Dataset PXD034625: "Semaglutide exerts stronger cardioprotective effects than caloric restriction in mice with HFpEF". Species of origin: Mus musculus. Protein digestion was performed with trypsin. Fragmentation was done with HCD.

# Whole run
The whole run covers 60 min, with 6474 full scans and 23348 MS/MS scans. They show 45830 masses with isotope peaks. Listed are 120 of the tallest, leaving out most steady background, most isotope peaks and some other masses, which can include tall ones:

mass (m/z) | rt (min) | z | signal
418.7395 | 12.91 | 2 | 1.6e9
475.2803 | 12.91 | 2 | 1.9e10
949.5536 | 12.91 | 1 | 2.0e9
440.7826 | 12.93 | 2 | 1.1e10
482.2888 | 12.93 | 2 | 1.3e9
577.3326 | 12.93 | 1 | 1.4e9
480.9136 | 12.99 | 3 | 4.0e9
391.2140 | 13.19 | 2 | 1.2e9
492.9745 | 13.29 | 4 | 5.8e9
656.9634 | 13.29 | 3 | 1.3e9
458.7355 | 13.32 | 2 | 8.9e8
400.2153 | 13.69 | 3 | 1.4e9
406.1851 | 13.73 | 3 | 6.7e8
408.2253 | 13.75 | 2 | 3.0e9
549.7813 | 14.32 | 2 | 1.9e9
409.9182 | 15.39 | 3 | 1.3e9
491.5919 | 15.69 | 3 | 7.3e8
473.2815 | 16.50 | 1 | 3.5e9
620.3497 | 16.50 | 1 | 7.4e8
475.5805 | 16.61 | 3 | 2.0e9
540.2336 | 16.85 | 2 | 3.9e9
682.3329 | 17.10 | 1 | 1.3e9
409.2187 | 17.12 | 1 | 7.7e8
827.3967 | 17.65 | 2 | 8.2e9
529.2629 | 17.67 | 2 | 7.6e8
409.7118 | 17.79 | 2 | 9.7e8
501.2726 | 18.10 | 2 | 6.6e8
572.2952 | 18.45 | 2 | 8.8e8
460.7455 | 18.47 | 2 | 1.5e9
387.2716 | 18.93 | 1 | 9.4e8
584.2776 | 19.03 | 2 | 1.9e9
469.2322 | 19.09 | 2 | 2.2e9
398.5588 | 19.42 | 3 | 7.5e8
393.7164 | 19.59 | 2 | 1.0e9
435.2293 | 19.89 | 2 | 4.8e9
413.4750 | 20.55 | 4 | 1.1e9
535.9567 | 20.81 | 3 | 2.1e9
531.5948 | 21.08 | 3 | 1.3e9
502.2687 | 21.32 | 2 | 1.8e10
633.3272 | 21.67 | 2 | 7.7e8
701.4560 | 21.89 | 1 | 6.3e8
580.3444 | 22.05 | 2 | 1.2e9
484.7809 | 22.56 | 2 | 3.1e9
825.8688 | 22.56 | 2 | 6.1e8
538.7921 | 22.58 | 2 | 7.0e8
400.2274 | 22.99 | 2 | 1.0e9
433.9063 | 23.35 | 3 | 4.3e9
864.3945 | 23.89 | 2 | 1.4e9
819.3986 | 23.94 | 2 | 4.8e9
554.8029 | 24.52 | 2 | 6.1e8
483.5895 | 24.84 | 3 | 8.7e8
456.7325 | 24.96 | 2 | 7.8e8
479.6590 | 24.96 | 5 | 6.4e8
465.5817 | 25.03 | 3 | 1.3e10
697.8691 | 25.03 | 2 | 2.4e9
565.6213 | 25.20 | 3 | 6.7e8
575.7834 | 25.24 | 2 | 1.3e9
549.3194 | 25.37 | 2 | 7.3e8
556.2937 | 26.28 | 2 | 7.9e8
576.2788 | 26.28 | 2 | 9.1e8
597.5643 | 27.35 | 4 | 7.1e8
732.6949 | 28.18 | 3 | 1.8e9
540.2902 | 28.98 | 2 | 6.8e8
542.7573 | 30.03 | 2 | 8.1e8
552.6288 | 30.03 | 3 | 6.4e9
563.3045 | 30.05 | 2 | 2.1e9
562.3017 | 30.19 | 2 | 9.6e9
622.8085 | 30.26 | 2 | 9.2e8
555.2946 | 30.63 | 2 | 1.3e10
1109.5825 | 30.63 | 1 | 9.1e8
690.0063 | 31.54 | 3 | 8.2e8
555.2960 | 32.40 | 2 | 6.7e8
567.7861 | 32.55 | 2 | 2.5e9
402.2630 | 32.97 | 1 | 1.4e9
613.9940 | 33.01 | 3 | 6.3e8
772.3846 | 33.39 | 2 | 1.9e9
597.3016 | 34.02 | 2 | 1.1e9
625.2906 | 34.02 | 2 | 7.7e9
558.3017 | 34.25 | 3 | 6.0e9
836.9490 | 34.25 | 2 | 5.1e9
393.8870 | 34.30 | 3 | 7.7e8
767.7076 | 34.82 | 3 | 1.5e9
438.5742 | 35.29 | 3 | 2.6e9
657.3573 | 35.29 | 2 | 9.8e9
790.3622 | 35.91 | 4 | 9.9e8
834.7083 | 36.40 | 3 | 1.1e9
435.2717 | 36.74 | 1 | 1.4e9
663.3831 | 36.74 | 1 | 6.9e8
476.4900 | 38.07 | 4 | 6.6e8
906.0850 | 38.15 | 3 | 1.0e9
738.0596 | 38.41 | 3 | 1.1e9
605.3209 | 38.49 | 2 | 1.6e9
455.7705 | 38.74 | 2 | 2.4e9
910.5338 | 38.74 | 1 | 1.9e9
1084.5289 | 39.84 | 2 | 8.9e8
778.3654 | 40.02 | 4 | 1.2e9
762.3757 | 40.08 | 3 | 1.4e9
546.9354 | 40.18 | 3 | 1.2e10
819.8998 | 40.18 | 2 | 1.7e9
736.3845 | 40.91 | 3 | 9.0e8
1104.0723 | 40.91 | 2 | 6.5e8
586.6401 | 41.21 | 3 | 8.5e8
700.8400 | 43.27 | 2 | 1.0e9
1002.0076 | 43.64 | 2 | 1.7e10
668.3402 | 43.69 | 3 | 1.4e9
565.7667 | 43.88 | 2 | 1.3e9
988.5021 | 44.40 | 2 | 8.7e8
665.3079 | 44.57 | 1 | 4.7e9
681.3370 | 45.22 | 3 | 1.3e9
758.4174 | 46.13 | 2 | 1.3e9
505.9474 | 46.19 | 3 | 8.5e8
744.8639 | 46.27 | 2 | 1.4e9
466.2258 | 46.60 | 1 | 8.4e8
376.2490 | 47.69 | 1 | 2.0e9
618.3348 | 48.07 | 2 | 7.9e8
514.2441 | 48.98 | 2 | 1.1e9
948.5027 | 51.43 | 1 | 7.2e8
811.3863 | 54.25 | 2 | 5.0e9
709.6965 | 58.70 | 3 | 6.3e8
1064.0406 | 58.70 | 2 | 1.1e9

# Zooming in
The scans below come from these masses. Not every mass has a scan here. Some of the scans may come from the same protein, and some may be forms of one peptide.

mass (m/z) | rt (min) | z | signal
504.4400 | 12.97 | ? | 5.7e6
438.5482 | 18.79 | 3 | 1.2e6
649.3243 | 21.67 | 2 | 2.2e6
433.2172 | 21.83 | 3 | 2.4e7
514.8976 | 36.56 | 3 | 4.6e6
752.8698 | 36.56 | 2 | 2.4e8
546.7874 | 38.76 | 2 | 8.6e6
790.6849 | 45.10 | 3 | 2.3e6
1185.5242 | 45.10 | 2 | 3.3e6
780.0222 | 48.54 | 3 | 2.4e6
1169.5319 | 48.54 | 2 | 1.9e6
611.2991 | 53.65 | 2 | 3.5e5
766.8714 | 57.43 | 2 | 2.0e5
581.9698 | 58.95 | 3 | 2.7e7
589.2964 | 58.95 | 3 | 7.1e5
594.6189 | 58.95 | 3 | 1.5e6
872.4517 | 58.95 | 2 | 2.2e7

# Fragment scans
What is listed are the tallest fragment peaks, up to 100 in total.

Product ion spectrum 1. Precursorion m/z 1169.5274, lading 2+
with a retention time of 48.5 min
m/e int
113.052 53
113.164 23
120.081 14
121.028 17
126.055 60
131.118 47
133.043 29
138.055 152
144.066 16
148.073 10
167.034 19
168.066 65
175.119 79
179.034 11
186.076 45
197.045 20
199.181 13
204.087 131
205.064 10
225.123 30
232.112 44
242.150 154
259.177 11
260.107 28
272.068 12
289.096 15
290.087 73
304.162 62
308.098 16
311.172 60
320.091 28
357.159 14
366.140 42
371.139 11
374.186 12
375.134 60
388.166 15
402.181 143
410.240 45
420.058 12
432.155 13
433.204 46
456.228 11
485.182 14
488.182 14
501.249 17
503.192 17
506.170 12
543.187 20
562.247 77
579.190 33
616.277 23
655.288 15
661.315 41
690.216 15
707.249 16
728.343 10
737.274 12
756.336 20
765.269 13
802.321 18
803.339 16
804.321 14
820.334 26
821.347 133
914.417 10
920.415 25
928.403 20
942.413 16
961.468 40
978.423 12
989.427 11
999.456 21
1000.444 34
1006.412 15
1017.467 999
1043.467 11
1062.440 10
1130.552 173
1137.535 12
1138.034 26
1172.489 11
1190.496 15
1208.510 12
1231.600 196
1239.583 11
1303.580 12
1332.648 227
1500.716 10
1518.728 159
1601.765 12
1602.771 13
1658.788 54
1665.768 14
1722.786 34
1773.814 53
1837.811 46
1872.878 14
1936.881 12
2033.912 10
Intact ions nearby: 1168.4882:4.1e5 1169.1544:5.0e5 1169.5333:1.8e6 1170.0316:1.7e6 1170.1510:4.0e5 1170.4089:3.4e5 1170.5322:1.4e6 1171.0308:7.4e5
Call: IQC[Carbamidomethyl]VDGM[Oxidation]WTTLPVC[Carbamidomethyl]VEEER
Conf.: high
Protein: Complement factor H-related 4 (Cfhr4, E9Q8B5)
Explained peaks: 175.119 is y1, 304.162 is y2, 433.204 is y3, 562.247 is y4, 661.315 is y5, 821.347 is y6, 920.415 is y7, 1017.467 is y8, 1130.552 is y9, 1231.600 is y10, 1332.648 is y11, 1518.728 is y12, 1665.768 is y13, 1722.786 is y14, 1837.811 is y15, 1936.881 is y16, 242.150 is b2, 402.181 is b3, 501.249 is b4, 616.277 is b5, 820.334 is b7, 1006.412 is b8, 1208.510 is b10, 803.339 is y6-H2O, 804.321 is y6-NH3, 999.456 is y8-H2O, 1000.444 is y8-NH3, 1601.765 is y13-CH4SO, 1658.788 is y14-CH4SO, 1773.814 is y15-CH4SO, 1872.878 is y16-CH4SO, 225.123 is b2-NH3, 655.288 is b6-H2O, 756.336 is b7-CH4SO, 802.321 is b7-H2O, 942.413 is b8-CH4SO, 1043.467 is b9-CH4SO, 1190.496 is b10-H2O, 1303.580 is b11-H2O, 374.186 is a3, 978.423 is a8, 1137.535 is precursor-CH4SO^2, 205.064 is internal GM[Oxidation], 232.112 is internal C[Carbamidomethyl]V-CO, 260.107 is internal C[Carbamidomethyl]V, 289.096 is internal QC[Carbamidomethyl], 320.091 is internal DGM[Oxidation], 357.159 is internal PVC[Carbamidomethyl], 375.134 is internal C[Carbamidomethyl]VD, 388.166 is internal QC[Carbamidomethyl]V, 432.155 is internal C[Carbamidomethyl]VDG, 456.228 is internal PVC[Carbamidomethyl]V, 503.192 is internal QC[Carbamidomethyl]VD, 506.170 is internal DGM[Oxidation]W, 133.043 is imm C(cam), 1138.034 is precursor-CH4SO^2 isotope, 1602.771 is y13-CH4SO isotope

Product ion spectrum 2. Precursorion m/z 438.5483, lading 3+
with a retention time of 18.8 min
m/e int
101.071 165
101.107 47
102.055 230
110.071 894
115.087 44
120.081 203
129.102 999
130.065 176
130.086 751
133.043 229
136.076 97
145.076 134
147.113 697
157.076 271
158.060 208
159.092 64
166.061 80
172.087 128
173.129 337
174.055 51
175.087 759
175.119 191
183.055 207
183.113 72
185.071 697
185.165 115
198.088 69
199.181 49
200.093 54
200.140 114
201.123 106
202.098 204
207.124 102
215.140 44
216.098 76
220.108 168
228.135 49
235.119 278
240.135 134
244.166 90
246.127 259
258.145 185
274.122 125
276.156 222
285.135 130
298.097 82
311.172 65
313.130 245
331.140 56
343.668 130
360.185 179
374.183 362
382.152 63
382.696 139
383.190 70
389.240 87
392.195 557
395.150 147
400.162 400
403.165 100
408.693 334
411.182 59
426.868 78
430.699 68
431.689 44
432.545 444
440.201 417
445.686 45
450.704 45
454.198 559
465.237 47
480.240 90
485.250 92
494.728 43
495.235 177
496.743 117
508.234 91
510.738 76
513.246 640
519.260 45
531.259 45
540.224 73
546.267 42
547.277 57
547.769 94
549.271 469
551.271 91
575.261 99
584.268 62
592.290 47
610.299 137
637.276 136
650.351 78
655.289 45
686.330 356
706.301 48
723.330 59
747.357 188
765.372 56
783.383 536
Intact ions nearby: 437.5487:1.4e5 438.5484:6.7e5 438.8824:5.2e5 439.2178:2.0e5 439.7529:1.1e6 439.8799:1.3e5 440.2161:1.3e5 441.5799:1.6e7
Call: W[Oxidation]QSLPHC[Carbamidomethyl]IEK
Conf.: low
Other candidates: QW[Oxidation]SLPHC[Carbamidomethyl]IEK (very low)
Two adjacent residues could be the other way round.
Protein: Complement factor H-related 4 (Cfhr4, E9Q8B5), if the peptide is right
Explained peaks under the best match: 147.113 is y1, 276.156 is y2, 389.240 is y3, 549.271 is y4, 686.330 is y5, 343.668 is y5^2, 783.383 is y6, 392.195 is y6^2, 331.140 is b2, 531.259 is b4, 765.372 is b6, 383.190 is b6^2, 584.268 is b9^2, 129.102 is y1-H2O, 130.086 is y1-NH3, 258.145 is y2-H2O, 547.277 is y9-H2O^2, 547.769 is y9-NH3^2, 313.130 is b2-H2O, 400.162 is b3-H2O, 513.246 is b4-H2O, 610.299 is b5-H2O, 747.357 is b6-H2O, 374.183 is b6-H2O^2, 454.198 is b7-H2O^2, 510.738 is b8-H2O^2, 575.261 is b9-H2O^2, 175.087 is a1, 432.545 is precursor-H2O^3, 173.129 is internal SL-CO, 183.113 is internal SL-H2O, 198.088 is internal QS-H2O, 201.123 is internal SL, 207.124 is internal PH-CO, 216.098 is internal QS, 235.119 is internal PH, 246.127 is internal C[Carbamidomethyl]I-CO, 274.122 is internal C[Carbamidomethyl]I, 298.097 is internal HC[Carbamidomethyl], 395.150 is internal PHC[Carbamidomethyl], 403.165 is internal C[Carbamidomethyl]IE, 411.182 is internal HC[Carbamidomethyl]I, 508.234 is internal LPHC[Carbamidomethyl], 540.224 is internal HC[Carbamidomethyl]IE, 637.276 is internal PHC[Carbamidomethyl]IE, 101.071 is imm Q, 101.107 is imm K, 102.055 is imm E, 110.071 is imm H, 133.043 is imm C(cam), 159.092 is imm W

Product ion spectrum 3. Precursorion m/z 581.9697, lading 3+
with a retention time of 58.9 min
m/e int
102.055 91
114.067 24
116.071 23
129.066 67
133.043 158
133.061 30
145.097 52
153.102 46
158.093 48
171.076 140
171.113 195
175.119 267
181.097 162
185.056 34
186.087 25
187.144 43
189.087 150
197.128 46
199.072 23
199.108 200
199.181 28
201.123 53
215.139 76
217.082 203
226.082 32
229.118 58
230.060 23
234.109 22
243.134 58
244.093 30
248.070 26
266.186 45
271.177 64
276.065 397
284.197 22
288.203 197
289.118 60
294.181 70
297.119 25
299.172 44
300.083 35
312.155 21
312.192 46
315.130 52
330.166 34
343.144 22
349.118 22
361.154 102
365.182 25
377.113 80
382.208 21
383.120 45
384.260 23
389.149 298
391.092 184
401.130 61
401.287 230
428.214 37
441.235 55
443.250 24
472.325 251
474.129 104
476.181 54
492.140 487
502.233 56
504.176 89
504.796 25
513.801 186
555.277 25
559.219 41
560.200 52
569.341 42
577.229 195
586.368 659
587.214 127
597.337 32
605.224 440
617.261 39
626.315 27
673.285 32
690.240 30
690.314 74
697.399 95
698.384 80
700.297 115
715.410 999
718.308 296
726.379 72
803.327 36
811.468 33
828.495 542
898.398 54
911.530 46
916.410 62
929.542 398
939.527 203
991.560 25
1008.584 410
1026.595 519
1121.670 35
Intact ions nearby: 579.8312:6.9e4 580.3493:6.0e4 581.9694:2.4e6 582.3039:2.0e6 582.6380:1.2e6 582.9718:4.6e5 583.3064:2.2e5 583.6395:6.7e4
Call: TDC[Carbamidomethyl]DILPTIENAIIR
Conf.: high
Protein: Complement factor H-related 4 (Cfhr4, E9Q8B5)
Explained peaks: 175.119 is y1, 288.203 is y2, 401.287 is y3, 472.325 is y4, 586.368 is y5, 715.410 is y6, 828.495 is y7, 929.542 is y8, 1026.595 is y9, 513.801 is y9^2, 217.082 is b2, 377.113 is b3, 492.140 is b4, 605.224 is b5, 718.308 is b6, 916.410 is b8, 158.093 is y1-NH3, 271.177 is y2-NH3, 384.260 is y3-NH3, 569.341 is y5-NH3, 697.399 is y6-H2O, 698.384 is y6-NH3, 811.468 is y7-NH3, 911.530 is y8-H2O, 1008.584 is y9-H2O, 504.796 is y9-H2O^2, 1121.670 is y10-H2O, 199.072 is b2-H2O, 474.129 is b4-H2O, 587.214 is b5-H2O, 700.297 is b6-H2O, 898.398 is b8-H2O, 189.087 is a2, 349.118 is a3, 577.229 is a5, 690.314 is a6, 171.113 is internal PT-CO, 181.097 is internal PT-H2O, 186.087 is internal NA, 187.144 is internal TI-CO, 197.128 is internal TI-H2O, 199.108 is internal PT, 201.123 is internal DI-CO, 215.139 is internal TI, 226.082 is internal EN-H2O, 229.118 is internal DI, 243.134 is internal IE, 244.093 is internal EN, 248.070 is internal DC[Carbamidomethyl]-CO, 276.065 is internal DC[Carbamidomethyl], 294.181 is internal LPT-H2O, 297.119 is internal ENA-H2O, 299.172 is internal NAI, 312.192 is internal LPT, 315.130 is internal ENA, 389.149 is internal C[Carbamidomethyl]DI, 391.092 is internal DC[Carbamidomethyl]D, 428.214 is internal IENA, 441.235 is internal PTIE, 502.233 is internal C[Carbamidomethyl]DIL, 504.176 is internal DC[Carbamidomethyl]DI, 555.277 is internal PTIEN, 626.315 is internal PTIENA, 102.055 is imm E, 133.043 is imm C(cam)

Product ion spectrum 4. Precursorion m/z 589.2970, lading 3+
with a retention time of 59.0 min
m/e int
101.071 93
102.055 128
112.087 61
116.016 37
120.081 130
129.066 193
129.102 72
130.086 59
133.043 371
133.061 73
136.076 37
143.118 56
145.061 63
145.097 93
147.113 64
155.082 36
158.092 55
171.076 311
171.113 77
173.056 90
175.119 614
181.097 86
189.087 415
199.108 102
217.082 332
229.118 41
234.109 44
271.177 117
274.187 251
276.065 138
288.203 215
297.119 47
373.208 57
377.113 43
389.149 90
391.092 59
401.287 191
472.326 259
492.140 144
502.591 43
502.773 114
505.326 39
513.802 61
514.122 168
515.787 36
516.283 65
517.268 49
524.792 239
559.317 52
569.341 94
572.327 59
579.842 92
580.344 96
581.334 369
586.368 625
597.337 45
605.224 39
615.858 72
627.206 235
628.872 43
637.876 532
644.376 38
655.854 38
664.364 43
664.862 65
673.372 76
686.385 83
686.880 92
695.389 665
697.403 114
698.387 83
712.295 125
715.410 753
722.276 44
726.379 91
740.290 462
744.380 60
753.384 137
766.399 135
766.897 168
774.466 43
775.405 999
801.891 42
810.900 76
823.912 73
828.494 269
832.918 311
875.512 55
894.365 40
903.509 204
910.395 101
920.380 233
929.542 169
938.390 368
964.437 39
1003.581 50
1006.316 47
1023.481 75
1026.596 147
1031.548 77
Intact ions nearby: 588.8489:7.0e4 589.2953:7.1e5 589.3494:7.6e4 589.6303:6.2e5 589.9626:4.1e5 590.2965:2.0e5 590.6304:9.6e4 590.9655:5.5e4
Call: no reliable match

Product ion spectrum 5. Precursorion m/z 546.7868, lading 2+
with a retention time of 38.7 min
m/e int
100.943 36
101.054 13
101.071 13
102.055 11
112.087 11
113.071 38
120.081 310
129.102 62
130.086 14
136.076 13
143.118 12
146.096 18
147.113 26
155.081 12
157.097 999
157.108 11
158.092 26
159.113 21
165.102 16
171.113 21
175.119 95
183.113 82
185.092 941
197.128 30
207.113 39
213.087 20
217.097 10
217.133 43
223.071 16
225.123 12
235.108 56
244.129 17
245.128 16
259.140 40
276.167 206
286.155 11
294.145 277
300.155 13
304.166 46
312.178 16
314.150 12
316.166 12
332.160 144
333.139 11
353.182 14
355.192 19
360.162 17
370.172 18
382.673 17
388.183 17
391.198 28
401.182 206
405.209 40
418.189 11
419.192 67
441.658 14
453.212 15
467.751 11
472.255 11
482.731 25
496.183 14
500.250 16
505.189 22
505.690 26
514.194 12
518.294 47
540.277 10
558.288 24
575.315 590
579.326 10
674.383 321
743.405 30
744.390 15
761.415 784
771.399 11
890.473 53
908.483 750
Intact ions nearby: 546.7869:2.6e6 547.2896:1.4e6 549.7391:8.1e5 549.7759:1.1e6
Call: [Delta:H(2)C(2)]-SAFSVGLETR
Conf.: medium
Protein: Adiponectin (Adipoq, Q60994), if the peptide is right
Explained peaks: 175.119 is y1, 276.167 is y2, 405.209 is y3, 518.294 is y4, 575.315 is y5, 674.383 is y6, 761.415 is y7, 908.483 is y8, 185.092 is b2, 332.160 is b3, 419.192 is b4, 157.108 is y1-H2O, 158.092 is y1-NH3, 259.140 is y2-NH3, 388.183 is y3-NH3, 558.288 is y5-NH3, 743.405 is y7-H2O, 744.390 is y7-NH3, 890.473 is y8-H2O, 314.150 is b3-H2O, 401.182 is b4-H2O, 500.250 is b5-H2O, 157.097 is a2, 304.166 is a3, 391.198 is a4, 143.118 is internal GL-CO, 171.113 is internal GL, 207.113 is internal FS-CO, 217.097 is internal FS-H2O, 235.108 is internal FS, 244.129 is internal SVG, 300.155 is internal GLE, 102.055 is imm E, 112.087 is imm R-NH3, 120.081 is imm F

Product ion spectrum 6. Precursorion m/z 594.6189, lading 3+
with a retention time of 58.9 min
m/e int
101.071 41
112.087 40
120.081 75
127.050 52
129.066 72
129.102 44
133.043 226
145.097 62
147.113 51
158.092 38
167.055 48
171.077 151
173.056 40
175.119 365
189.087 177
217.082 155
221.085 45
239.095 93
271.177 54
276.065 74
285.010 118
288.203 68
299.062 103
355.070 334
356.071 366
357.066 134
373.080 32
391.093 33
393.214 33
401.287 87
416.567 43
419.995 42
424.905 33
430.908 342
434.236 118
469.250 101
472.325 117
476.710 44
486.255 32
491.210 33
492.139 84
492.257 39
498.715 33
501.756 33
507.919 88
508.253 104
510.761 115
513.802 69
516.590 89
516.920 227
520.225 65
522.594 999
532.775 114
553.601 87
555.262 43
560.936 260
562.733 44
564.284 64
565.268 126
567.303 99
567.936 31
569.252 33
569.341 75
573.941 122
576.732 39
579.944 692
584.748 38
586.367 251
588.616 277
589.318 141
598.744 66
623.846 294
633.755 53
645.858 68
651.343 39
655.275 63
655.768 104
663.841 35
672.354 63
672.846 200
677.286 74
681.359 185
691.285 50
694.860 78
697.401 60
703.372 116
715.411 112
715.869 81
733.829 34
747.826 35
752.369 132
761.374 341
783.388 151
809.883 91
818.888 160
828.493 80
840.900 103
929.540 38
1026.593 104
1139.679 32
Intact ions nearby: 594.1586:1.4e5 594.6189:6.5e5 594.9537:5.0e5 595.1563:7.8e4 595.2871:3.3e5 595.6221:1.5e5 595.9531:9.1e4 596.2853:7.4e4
Call: unidentified

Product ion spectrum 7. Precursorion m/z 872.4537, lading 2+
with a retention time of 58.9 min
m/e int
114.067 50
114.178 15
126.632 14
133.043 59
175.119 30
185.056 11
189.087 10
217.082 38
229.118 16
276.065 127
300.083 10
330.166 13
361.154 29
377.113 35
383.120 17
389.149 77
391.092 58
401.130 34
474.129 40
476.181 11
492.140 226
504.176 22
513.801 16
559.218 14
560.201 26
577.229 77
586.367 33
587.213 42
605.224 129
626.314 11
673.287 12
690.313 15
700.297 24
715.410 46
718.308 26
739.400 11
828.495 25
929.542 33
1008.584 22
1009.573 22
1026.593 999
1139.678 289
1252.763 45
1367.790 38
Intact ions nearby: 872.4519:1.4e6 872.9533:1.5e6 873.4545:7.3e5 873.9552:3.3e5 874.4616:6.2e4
Same neutral mass as scan 3, at another charge and at about the same time. Shared peaks include scan 3's b6, y1, y5, y6, y7, y8, y9 and y9^2.
Call: TDC[Carbamidomethyl]DILPTIENAIIR
Conf.: high
Protein: Complement factor H-related 4 (Cfhr4, E9Q8B5)
Explained peaks: 175.119 is y1, 586.367 is y5, 715.410 is y6, 828.495 is y7, 929.542 is y8, 1026.593 is y9, 513.801 is y9^2, 1139.678 is y10, 1252.763 is y11, 1367.790 is y12, 217.082 is b2, 377.113 is b3, 492.140 is b4, 605.224 is b5, 718.308 is b6, 1008.584 is y9-H2O, 1009.573 is y9-NH3, 474.129 is b4-H2O, 587.213 is b5-H2O, 700.297 is b6-H2O, 189.087 is a2, 577.229 is a5, 690.313 is a6, 229.118 is internal DI, 276.065 is internal DC[Carbamidomethyl], 389.149 is internal C[Carbamidomethyl]DI, 391.092 is internal DC[Carbamidomethyl]D, 504.176 is internal DC[Carbamidomethyl]DI, 626.314 is internal PTIENA, 133.043 is imm C(cam)

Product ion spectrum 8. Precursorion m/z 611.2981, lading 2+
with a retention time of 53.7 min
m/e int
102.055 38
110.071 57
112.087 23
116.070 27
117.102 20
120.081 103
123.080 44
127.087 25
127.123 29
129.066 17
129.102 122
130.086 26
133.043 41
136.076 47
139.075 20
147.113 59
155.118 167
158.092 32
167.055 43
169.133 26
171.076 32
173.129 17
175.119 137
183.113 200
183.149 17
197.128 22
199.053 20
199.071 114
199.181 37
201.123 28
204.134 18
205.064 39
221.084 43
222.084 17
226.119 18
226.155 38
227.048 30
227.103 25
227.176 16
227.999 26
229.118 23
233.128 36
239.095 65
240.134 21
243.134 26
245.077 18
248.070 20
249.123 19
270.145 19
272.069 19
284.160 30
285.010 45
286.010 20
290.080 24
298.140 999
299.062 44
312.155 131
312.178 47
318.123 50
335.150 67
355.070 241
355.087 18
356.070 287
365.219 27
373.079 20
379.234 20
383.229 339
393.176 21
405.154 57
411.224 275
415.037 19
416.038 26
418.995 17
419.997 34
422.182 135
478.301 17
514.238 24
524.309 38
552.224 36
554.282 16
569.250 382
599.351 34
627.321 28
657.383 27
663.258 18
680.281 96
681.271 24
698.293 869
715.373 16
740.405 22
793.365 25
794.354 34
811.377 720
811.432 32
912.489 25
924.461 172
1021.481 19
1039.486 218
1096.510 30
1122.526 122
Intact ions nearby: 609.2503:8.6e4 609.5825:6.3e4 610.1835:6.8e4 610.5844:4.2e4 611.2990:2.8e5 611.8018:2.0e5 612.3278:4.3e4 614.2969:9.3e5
Call: [Delta:H(2)C(2)]-VGDLLEFSC[Carbamidomethyl]R
Conf.: fairly high
Protein: Complement factor H-related 4 (Cfhr4, E9Q8B5)
Explained peaks: 175.119 is y1, 335.150 is y2, 422.182 is y3, 569.250 is y4, 698.293 is y5, 811.377 is y6, 924.461 is y7, 1039.486 is y8, 1096.510 is y9, 183.113 is b2, 298.140 is b3, 411.224 is b4, 524.309 is b5, 158.092 is y1-NH3, 318.123 is y2-NH3, 405.154 is y3-NH3, 552.224 is y4-NH3, 680.281 is y5-H2O, 681.271 is y5-NH3, 793.365 is y6-H2O, 794.354 is y6-NH3, 1021.481 is y8-H2O, 155.118 is a2, 270.145 is a3, 383.229 is a4, 199.181 is internal LL-CO, 201.123 is internal DL-CO, 227.176 is internal LL, 229.118 is internal DL, 243.134 is internal LE, 248.070 is internal SC[Carbamidomethyl], 102.055 is imm E, 112.087 is imm R-NH3, 120.081 is imm F, 133.043 is imm C(cam)

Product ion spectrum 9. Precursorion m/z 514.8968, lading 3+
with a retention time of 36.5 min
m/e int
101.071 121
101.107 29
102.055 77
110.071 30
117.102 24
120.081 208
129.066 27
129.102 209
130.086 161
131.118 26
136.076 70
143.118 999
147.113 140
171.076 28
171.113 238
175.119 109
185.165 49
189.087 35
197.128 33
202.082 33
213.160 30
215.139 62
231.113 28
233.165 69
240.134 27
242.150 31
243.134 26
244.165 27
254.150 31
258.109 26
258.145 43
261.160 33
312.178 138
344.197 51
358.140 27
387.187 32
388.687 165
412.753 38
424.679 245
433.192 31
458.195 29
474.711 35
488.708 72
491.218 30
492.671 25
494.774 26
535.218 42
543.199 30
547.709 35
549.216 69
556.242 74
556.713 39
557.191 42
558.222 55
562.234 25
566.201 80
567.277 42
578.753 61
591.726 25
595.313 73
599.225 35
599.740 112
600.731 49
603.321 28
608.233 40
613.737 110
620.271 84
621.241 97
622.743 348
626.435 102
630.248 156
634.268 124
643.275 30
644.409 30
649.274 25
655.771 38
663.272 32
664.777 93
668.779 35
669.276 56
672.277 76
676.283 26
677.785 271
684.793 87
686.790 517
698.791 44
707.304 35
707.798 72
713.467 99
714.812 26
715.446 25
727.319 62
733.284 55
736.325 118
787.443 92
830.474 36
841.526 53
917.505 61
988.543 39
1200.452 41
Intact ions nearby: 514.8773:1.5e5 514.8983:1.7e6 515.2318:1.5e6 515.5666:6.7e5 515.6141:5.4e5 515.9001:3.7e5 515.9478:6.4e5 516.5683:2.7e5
Call: AVLFTYDQYQEK + a calcium ion in place of two protons (+37.947 Da) (site open)
Conf.: fairly high
Protein: Adiponectin (Adipoq, Q60994)
Explained peaks: 147.113 is y1, 567.277 is y4, 556.713 is y8^2, 630.248 is y9^2, 686.790 is y10^2, 458.195 is y10^3, 736.325 is y11^2, 491.218 is y11^3, 171.113 is b2, 129.102 is y1-H2O, 130.086 is y1-NH3, 258.145 is y2-H2O, 387.187 is y3-NH3, 547.709 is y8-H2O^2, 621.241 is y9-H2O^2, 677.785 is y10-H2O^2, 727.319 is y11-H2O^2, 143.118 is a2, 101.071 is imm Q, 101.107 is imm K, 102.055 is imm E, 120.081 is imm F, 136.076 is imm Y

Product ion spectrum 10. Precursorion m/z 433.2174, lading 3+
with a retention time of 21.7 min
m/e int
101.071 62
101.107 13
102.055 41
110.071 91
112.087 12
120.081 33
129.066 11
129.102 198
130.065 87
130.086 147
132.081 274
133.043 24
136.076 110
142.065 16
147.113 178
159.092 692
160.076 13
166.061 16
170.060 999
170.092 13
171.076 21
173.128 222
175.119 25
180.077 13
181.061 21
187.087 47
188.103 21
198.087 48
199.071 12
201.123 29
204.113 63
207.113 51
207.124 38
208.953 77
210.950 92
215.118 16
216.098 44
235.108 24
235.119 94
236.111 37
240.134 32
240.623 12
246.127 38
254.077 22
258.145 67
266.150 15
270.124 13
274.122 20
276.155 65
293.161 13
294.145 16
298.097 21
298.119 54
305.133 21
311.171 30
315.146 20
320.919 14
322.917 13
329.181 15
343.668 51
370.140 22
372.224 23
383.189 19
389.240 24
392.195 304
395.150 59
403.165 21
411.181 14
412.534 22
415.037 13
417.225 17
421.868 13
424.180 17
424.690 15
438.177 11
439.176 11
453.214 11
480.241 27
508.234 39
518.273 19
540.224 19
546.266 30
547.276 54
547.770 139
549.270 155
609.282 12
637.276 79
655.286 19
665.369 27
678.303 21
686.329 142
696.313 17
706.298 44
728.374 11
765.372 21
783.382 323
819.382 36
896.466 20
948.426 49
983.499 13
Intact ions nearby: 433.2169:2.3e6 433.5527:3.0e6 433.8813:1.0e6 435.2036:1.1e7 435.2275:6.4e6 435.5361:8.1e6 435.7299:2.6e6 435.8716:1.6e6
Call: WQSLPHC[Carbamidomethyl]IEK
Conf.: high
Protein: Complement factor H-related 4 (Cfhr4, E9Q8B5)
Explained peaks: 147.113 is y1, 276.155 is y2, 389.240 is y3, 549.270 is y4, 686.329 is y5, 343.668 is y5^2, 783.382 is y6, 392.195 is y6^2, 896.466 is y7, 983.499 is y8, 315.146 is b2, 129.102 is y1-H2O, 130.086 is y1-NH3, 258.145 is y2-H2O, 765.372 is y6-H2O, 383.189 is y6-H2O^2, 547.276 is y9-H2O^2, 547.770 is y9-NH3^2, 298.119 is b2-NH3, 311.171 is internal QSL-H2O, 329.181 is internal QSL, 395.150 is internal PHC[Carbamidomethyl], 403.165 is internal C[Carbamidomethyl]IE, 411.181 is internal HC[Carbamidomethyl]I, 508.234 is internal LPHC[Carbamidomethyl], 540.224 is internal HC[Carbamidomethyl]IE, 637.276 is internal PHC[Carbamidomethyl]IE, 101.071 is imm Q, 101.107 is imm K, 102.055 is imm E, 110.071 is imm H, 133.043 is imm C(cam), 159.092 is imm W

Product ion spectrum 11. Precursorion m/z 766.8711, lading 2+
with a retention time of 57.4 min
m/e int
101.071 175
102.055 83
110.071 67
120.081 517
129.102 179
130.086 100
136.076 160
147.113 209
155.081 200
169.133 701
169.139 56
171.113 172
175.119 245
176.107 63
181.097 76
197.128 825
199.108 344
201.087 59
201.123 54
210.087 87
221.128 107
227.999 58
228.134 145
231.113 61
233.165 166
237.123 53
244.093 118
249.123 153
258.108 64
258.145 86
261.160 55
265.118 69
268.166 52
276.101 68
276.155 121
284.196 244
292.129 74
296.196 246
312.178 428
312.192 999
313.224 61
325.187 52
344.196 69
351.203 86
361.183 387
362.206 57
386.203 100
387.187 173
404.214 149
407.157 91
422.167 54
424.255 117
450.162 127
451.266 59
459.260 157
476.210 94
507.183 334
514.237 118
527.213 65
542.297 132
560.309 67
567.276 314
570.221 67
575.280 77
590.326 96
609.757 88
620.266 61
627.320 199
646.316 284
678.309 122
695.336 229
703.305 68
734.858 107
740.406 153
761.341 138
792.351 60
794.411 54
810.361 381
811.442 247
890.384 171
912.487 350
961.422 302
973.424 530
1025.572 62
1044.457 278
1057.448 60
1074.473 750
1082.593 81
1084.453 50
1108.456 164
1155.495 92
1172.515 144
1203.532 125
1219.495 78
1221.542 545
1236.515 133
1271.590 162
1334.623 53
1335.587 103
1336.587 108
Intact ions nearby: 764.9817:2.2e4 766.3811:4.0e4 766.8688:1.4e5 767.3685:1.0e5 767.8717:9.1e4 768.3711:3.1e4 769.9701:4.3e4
Call: [Formyl]-AVLFTYDQYQEK
Conf.: fairly high
Protein: Adiponectin (Adipoq, Q60994)
Explained peaks: 147.113 is y1, 276.155 is y2, 404.214 is y3, 567.276 is y4, 695.336 is y5, 810.361 is y6, 973.424 is y7, 1074.473 is y8, 1221.542 is y9, 1334.623 is y10, 199.108 is b2, 312.192 is b3, 459.260 is b4, 560.309 is b5, 129.102 is y1-H2O, 130.086 is y1-NH3, 258.145 is y2-H2O, 386.203 is y3-H2O, 387.187 is y3-NH3, 678.309 is y5-NH3, 792.351 is y6-H2O, 1057.448 is y8-NH3, 1203.532 is y9-H2O, 181.097 is b2-H2O, 542.297 is b5-H2O, 171.113 is a2, 284.196 is a3, 221.128 is internal FT-CO, 231.113 is internal FT-H2O, 233.165 is internal LF-CO, 237.123 is internal TY-CO, 244.093 is internal DQ, 249.123 is internal FT, 258.108 is internal QE, 261.160 is internal LF, 265.118 is internal TY, 292.129 is internal QY, 344.196 is internal LFT-H2O, 362.206 is internal LFT, 407.157 is internal YDQ, 527.213 is internal FTYD, 570.221 is internal YDQY, 101.071 is imm Q, 102.055 is imm E, 120.081 is imm F, 136.076 is imm Y

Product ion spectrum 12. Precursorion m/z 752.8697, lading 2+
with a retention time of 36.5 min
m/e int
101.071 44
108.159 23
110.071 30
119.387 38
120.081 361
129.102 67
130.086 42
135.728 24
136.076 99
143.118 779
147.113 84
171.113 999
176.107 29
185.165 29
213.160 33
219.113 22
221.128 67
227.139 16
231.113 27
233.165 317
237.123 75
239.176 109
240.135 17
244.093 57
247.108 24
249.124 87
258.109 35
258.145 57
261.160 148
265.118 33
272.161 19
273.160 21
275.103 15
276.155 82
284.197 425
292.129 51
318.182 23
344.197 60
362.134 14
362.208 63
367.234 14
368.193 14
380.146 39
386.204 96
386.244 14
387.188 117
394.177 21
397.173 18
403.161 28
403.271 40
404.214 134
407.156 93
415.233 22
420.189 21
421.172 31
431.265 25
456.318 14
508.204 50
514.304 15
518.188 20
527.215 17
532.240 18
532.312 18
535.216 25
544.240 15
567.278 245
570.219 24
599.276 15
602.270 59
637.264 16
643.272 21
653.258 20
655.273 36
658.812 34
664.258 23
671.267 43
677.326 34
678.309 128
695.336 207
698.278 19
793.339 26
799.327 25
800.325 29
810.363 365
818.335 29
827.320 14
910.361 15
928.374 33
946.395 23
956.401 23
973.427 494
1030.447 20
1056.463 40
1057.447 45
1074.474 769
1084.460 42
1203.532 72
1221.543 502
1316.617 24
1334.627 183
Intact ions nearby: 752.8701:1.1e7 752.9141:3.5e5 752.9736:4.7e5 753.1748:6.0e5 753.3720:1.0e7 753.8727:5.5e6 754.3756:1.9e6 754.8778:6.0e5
Compared with scan 11, this peptide measures about 28.00 Da lighter. Recurring here: scan 11's y3, y4, y5, y6, y7, y8, y9 and y10. Shifted by that mass: that scan's b3 to 284.197, b4 to 431.265, b5 to 532.312.
Call: AVLFTYDQYQEK
Conf.: high
Protein: Adiponectin (Adipoq, Q60994)
Explained peaks: 147.113 is y1, 276.155 is y2, 404.214 is y3, 567.278 is y4, 695.336 is y5, 810.363 is y6, 973.427 is y7, 1074.474 is y8, 1221.543 is y9, 1334.627 is y10, 171.113 is b2, 284.197 is b3, 431.265 is b4, 532.312 is b5, 129.102 is y1-H2O, 130.086 is y1-NH3, 258.145 is y2-H2O, 386.204 is y3-H2O, 387.188 is y3-NH3, 677.326 is y5-H2O, 678.309 is y5-NH3, 793.339 is y6-NH3, 397.173 is y6-NH3^2, 956.401 is y7-NH3, 1056.463 is y8-H2O, 1057.447 is y8-NH3, 1203.532 is y9-H2O, 602.270 is y9-H2O^2, 1316.617 is y10-H2O, 658.812 is y10-H2O^2, 514.304 is b5-H2O, 143.118 is a2, 403.271 is a4, 185.165 is internal VL-CO, 213.160 is internal VL, 221.128 is internal FT-CO, 231.113 is internal FT-H2O, 233.165 is internal LF-CO, 237.123 is internal TY-CO, 244.093 is internal DQ, 247.108 is internal TY-H2O, 249.124 is internal FT, 258.109 is internal QE, 261.160 is internal LF, 265.118 is internal TY, 292.129 is internal QY, 344.197 is internal LFT-H2O, 362.134 is internal TYD-H2O, 362.208 is internal LFT, 380.146 is internal TYD, 403.161 is internal YQE-H2O, 407.156 is internal YDQ, 420.189 is internal QYQ, 421.172 is internal YQE, 508.204 is internal TYDQ, 527.215 is internal FTYD, 535.216 is internal DQYQ, 570.219 is internal YDQY, 101.071 is imm Q, 120.081 is imm F, 136.076 is imm Y

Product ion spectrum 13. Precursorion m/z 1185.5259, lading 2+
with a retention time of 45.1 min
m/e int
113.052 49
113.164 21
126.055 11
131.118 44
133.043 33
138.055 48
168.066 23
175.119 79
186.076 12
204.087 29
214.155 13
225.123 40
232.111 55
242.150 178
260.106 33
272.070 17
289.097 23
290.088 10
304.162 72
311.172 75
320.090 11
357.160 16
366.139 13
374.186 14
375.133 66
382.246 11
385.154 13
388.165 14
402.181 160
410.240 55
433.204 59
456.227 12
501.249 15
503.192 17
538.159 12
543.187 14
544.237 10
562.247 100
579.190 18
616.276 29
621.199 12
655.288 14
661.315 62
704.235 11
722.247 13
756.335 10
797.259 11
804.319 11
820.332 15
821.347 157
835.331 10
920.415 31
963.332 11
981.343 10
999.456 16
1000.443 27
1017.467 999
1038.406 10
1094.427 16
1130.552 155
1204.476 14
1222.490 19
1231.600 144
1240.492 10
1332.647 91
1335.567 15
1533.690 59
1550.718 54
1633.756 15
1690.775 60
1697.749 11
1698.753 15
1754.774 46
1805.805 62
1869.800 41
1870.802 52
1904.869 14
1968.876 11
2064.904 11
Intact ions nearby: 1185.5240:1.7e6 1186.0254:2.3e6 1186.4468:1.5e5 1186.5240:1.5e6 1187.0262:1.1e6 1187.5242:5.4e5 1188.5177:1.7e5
Compared with scan 1, this peptide measures about 32.00 Da heavier. The peaks in common include that scan's y4, y5, y6, y7, y8, y9, y10 and y11. Shifted by that mass: that scan's b8 to 1038.406, b10 to 1240.492, y12 to 1550.718, y13 to 1697.749, y14 to 1754.774.
Call: IQC[Carbamidomethyl]VDGM[Oxidation]W[Dioxidation]TTLPVC[Carbamidomethyl]VEEER
Conf.: fairly high
Protein: Complement factor H-related 4 (Cfhr4, E9Q8B5)
Explained peaks: 175.119 is y1, 304.162 is y2, 433.204 is y3, 562.247 is y4, 661.315 is y5, 821.347 is y6, 920.415 is y7, 1017.467 is y8, 1130.552 is y9, 1231.600 is y10, 1332.647 is y11, 1550.718 is y12, 1697.749 is y13, 1754.774 is y14, 1869.800 is y15, 1968.876 is y16, 242.150 is b2, 402.181 is b3, 501.249 is b4, 616.276 is b5, 820.332 is b7, 1038.406 is b8, 1240.492 is b10, 544.237 is y4-H2O, 804.319 is y6-NH3, 999.456 is y8-H2O, 1000.443 is y8-NH3, 1533.690 is y12-NH3, 1633.756 is y13-CH4SO, 1690.775 is y14-CH4SO, 1805.805 is y15-CH4SO, 1904.869 is y16-CH4SO, 2064.904 is y17-CH4SO, 225.123 is b2-NH3, 385.154 is b3-NH3, 655.288 is b6-H2O, 756.335 is b7-CH4SO, 1222.490 is b10-H2O, 1335.567 is b11-H2O, 214.155 is a2, 374.186 is a3, 232.111 is internal C[Carbamidomethyl]V-CO, 260.106 is internal C[Carbamidomethyl]V, 289.097 is internal QC[Carbamidomethyl], 320.090 is internal DGM[Oxidation], 357.160 is internal PVC[Carbamidomethyl], 375.133 is internal C[Carbamidomethyl]VD, 388.165 is internal QC[Carbamidomethyl]V, 456.227 is internal PVC[Carbamidomethyl]V, 503.192 is internal QC[Carbamidomethyl]VD, 538.159 is internal DGM[Oxidation]W[Dioxidation], 133.043 is imm C(cam), 1698.753 is y13 isotope, 1870.802 is y15 isotope

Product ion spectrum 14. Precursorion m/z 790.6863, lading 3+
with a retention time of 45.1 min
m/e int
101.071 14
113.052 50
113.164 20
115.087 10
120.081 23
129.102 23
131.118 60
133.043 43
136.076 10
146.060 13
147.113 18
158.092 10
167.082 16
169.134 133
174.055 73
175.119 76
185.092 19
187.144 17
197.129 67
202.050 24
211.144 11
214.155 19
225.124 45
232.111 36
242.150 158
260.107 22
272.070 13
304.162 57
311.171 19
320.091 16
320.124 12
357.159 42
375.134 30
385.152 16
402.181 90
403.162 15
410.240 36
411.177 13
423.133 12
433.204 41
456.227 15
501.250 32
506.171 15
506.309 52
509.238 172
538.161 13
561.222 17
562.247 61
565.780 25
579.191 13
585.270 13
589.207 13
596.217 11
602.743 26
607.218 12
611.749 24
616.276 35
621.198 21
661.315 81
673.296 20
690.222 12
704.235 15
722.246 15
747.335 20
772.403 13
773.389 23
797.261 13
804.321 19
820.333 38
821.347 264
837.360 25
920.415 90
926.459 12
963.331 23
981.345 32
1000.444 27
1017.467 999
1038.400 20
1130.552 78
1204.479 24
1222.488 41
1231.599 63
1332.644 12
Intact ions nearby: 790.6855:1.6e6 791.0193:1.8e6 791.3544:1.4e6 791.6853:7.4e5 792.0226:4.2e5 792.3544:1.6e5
The same neutral mass as scan 13, at another charge and at about the same time. Shared peaks include scan 13's y4, y5, y6, y7, y8, y9, y10 and y11.
Call: IQC[Carbamidomethyl]VDGM[Oxidation]W[Dioxidation]TTLPVC[Carbamidomethyl]VEEER
Conf.: fairly high
Protein: Complement factor H-related 4 (Cfhr4, E9Q8B5)
Explained peaks: 175.119 is y1, 304.162 is y2, 433.204 is y3, 562.247 is y4, 661.315 is y5, 821.347 is y6, 411.177 is y6^2, 920.415 is y7, 1017.467 is y8, 509.238 is y8^2, 1130.552 is y9, 565.780 is y9^2, 1231.599 is y10, 1332.644 is y11, 242.150 is b2, 402.181 is b3, 501.250 is b4, 616.276 is b5, 673.296 is b6, 820.333 is b7, 1038.400 is b8, 158.092 is y1-NH3, 804.321 is y6-NH3, 1000.444 is y8-NH3, 225.124 is b2-NH3, 385.152 is b3-NH3, 1222.488 is b10-H2O, 214.155 is a2, 169.134 is internal PV-CO, 197.129 is internal PV, 211.144 is internal LP, 232.111 is internal C[Carbamidomethyl]V-CO, 260.107 is internal C[Carbamidomethyl]V, 320.091 is internal DGM[Oxidation], 320.124 is internal W[Dioxidation]T, 357.159 is internal PVC[Carbamidomethyl], 375.134 is internal C[Carbamidomethyl]VD, 423.133 is internal GM[Oxidation]W[Dioxidation], 456.227 is internal PVC[Carbamidomethyl]V, 538.161 is internal DGM[Oxidation]W[Dioxidation], 585.270 is internal PVC[Carbamidomethyl]VE, 101.071 is imm Q, 133.043 is imm C(cam)

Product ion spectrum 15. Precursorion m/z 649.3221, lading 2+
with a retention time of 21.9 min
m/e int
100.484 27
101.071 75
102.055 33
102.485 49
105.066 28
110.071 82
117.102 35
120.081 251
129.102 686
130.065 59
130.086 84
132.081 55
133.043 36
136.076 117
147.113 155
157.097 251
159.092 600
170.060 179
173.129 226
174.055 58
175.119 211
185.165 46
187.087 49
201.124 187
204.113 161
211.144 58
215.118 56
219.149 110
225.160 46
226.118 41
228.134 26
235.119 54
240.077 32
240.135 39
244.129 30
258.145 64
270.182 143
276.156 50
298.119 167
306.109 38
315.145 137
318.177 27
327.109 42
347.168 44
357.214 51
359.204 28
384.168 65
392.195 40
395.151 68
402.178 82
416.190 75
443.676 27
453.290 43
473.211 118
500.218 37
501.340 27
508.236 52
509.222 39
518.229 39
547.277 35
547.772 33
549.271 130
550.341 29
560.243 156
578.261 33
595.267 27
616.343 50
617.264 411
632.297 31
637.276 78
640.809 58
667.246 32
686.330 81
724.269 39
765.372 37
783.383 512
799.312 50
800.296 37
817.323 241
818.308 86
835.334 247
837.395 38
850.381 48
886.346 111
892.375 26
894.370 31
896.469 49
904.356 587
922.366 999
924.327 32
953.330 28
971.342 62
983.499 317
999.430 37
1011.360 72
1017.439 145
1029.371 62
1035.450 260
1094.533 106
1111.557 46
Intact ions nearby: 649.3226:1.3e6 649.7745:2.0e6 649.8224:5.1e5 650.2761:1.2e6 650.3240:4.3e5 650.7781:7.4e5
Same neutral mass as scan 10, in a different charge state and at about the same time. Shared peaks include scan 10's y1, y2, y4, y5, y6, y6^2, y7 and y8.
Call: WQSLPHC[Carbamidomethyl]IEK
Conf.: high
Protein: Complement factor H-related 4 (Cfhr4, E9Q8B5)
Explained peaks: 147.113 is y1, 276.156 is y2, 549.271 is y4, 686.330 is y5, 783.383 is y6, 392.195 is y6^2, 896.469 is y7, 983.499 is y8, 1111.557 is y9, 315.145 is b2, 402.178 is b3, 129.102 is y1-H2O, 130.086 is y1-NH3, 258.145 is y2-H2O, 765.372 is y6-H2O, 1094.533 is y9-NH3, 547.277 is y9-H2O^2, 547.772 is y9-NH3^2, 298.119 is b2-NH3, 384.168 is b3-H2O, 892.375 is b7-NH3, 640.809 is precursor-NH3^2, 395.151 is internal PHC[Carbamidomethyl], 508.236 is internal LPHC[Carbamidomethyl], 637.276 is internal PHC[Carbamidomethyl]IE, 101.071 is imm Q, 102.055 is imm E, 110.071 is imm H, 133.043 is imm C(cam), 159.092 is imm W

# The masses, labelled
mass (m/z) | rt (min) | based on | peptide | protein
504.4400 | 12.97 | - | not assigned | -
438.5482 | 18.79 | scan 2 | W[Oxidation]QSLPHC[Carbamidomethyl]IEK (uncertain) | Cfhr4, if the peptide is right
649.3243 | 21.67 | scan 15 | WQSLPHC[Carbamidomethyl]IEK | Cfhr4
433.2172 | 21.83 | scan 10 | WQSLPHC[Carbamidomethyl]IEK | Cfhr4
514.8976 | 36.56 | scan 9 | AVLFTYDQYQEK plus a calcium ion in place of two protons (+37.947 Da), site not determined | Adipoq
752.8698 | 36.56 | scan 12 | AVLFTYDQYQEK | Adipoq
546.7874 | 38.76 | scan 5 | [Delta:H(2)C(2)]-SAFSVGLETR (uncertain) | Adipoq, if the peptide is right
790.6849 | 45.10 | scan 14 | IQC[Carbamidomethyl]VDGM[Oxidation]W[Dioxidation]TTLPVC[Carbamidomethyl]VEEER | Cfhr4
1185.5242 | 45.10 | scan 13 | IQC[Carbamidomethyl]VDGM[Oxidation]W[Dioxidation]TTLPVC[Carbamidomethyl]VEEER | Cfhr4
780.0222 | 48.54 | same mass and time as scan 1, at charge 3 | IQC[Carbamidomethyl]VDGM[Oxidation]WTTLPVC[Carbamidomethyl]VEEER | Cfhr4
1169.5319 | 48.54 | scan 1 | IQC[Carbamidomethyl]VDGM[Oxidation]WTTLPVC[Carbamidomethyl]VEEER | Cfhr4
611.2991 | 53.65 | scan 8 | [Delta:H(2)C(2)]-VGDLLEFSC[Carbamidomethyl]R | Cfhr4
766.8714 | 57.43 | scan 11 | [Formyl]-AVLFTYDQYQEK | Adipoq
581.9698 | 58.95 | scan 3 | TDC[Carbamidomethyl]DILPTIENAIIR | Cfhr4
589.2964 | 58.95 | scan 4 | not assigned | -
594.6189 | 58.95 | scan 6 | not assigned | -
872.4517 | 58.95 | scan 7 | TDC[Carbamidomethyl]DILPTIENAIIR | Cfhr4

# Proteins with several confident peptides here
- Scans 1, 3, 7, 8, 10, 13, 14 and 15: 4 peptides of Complement factor H-related 4 (Cfhr4, E9Q8B5). These scans cover residues 292-301, 374-392, 559-568 and 696-710 of its 879 residues. Scan 2 may belong here too.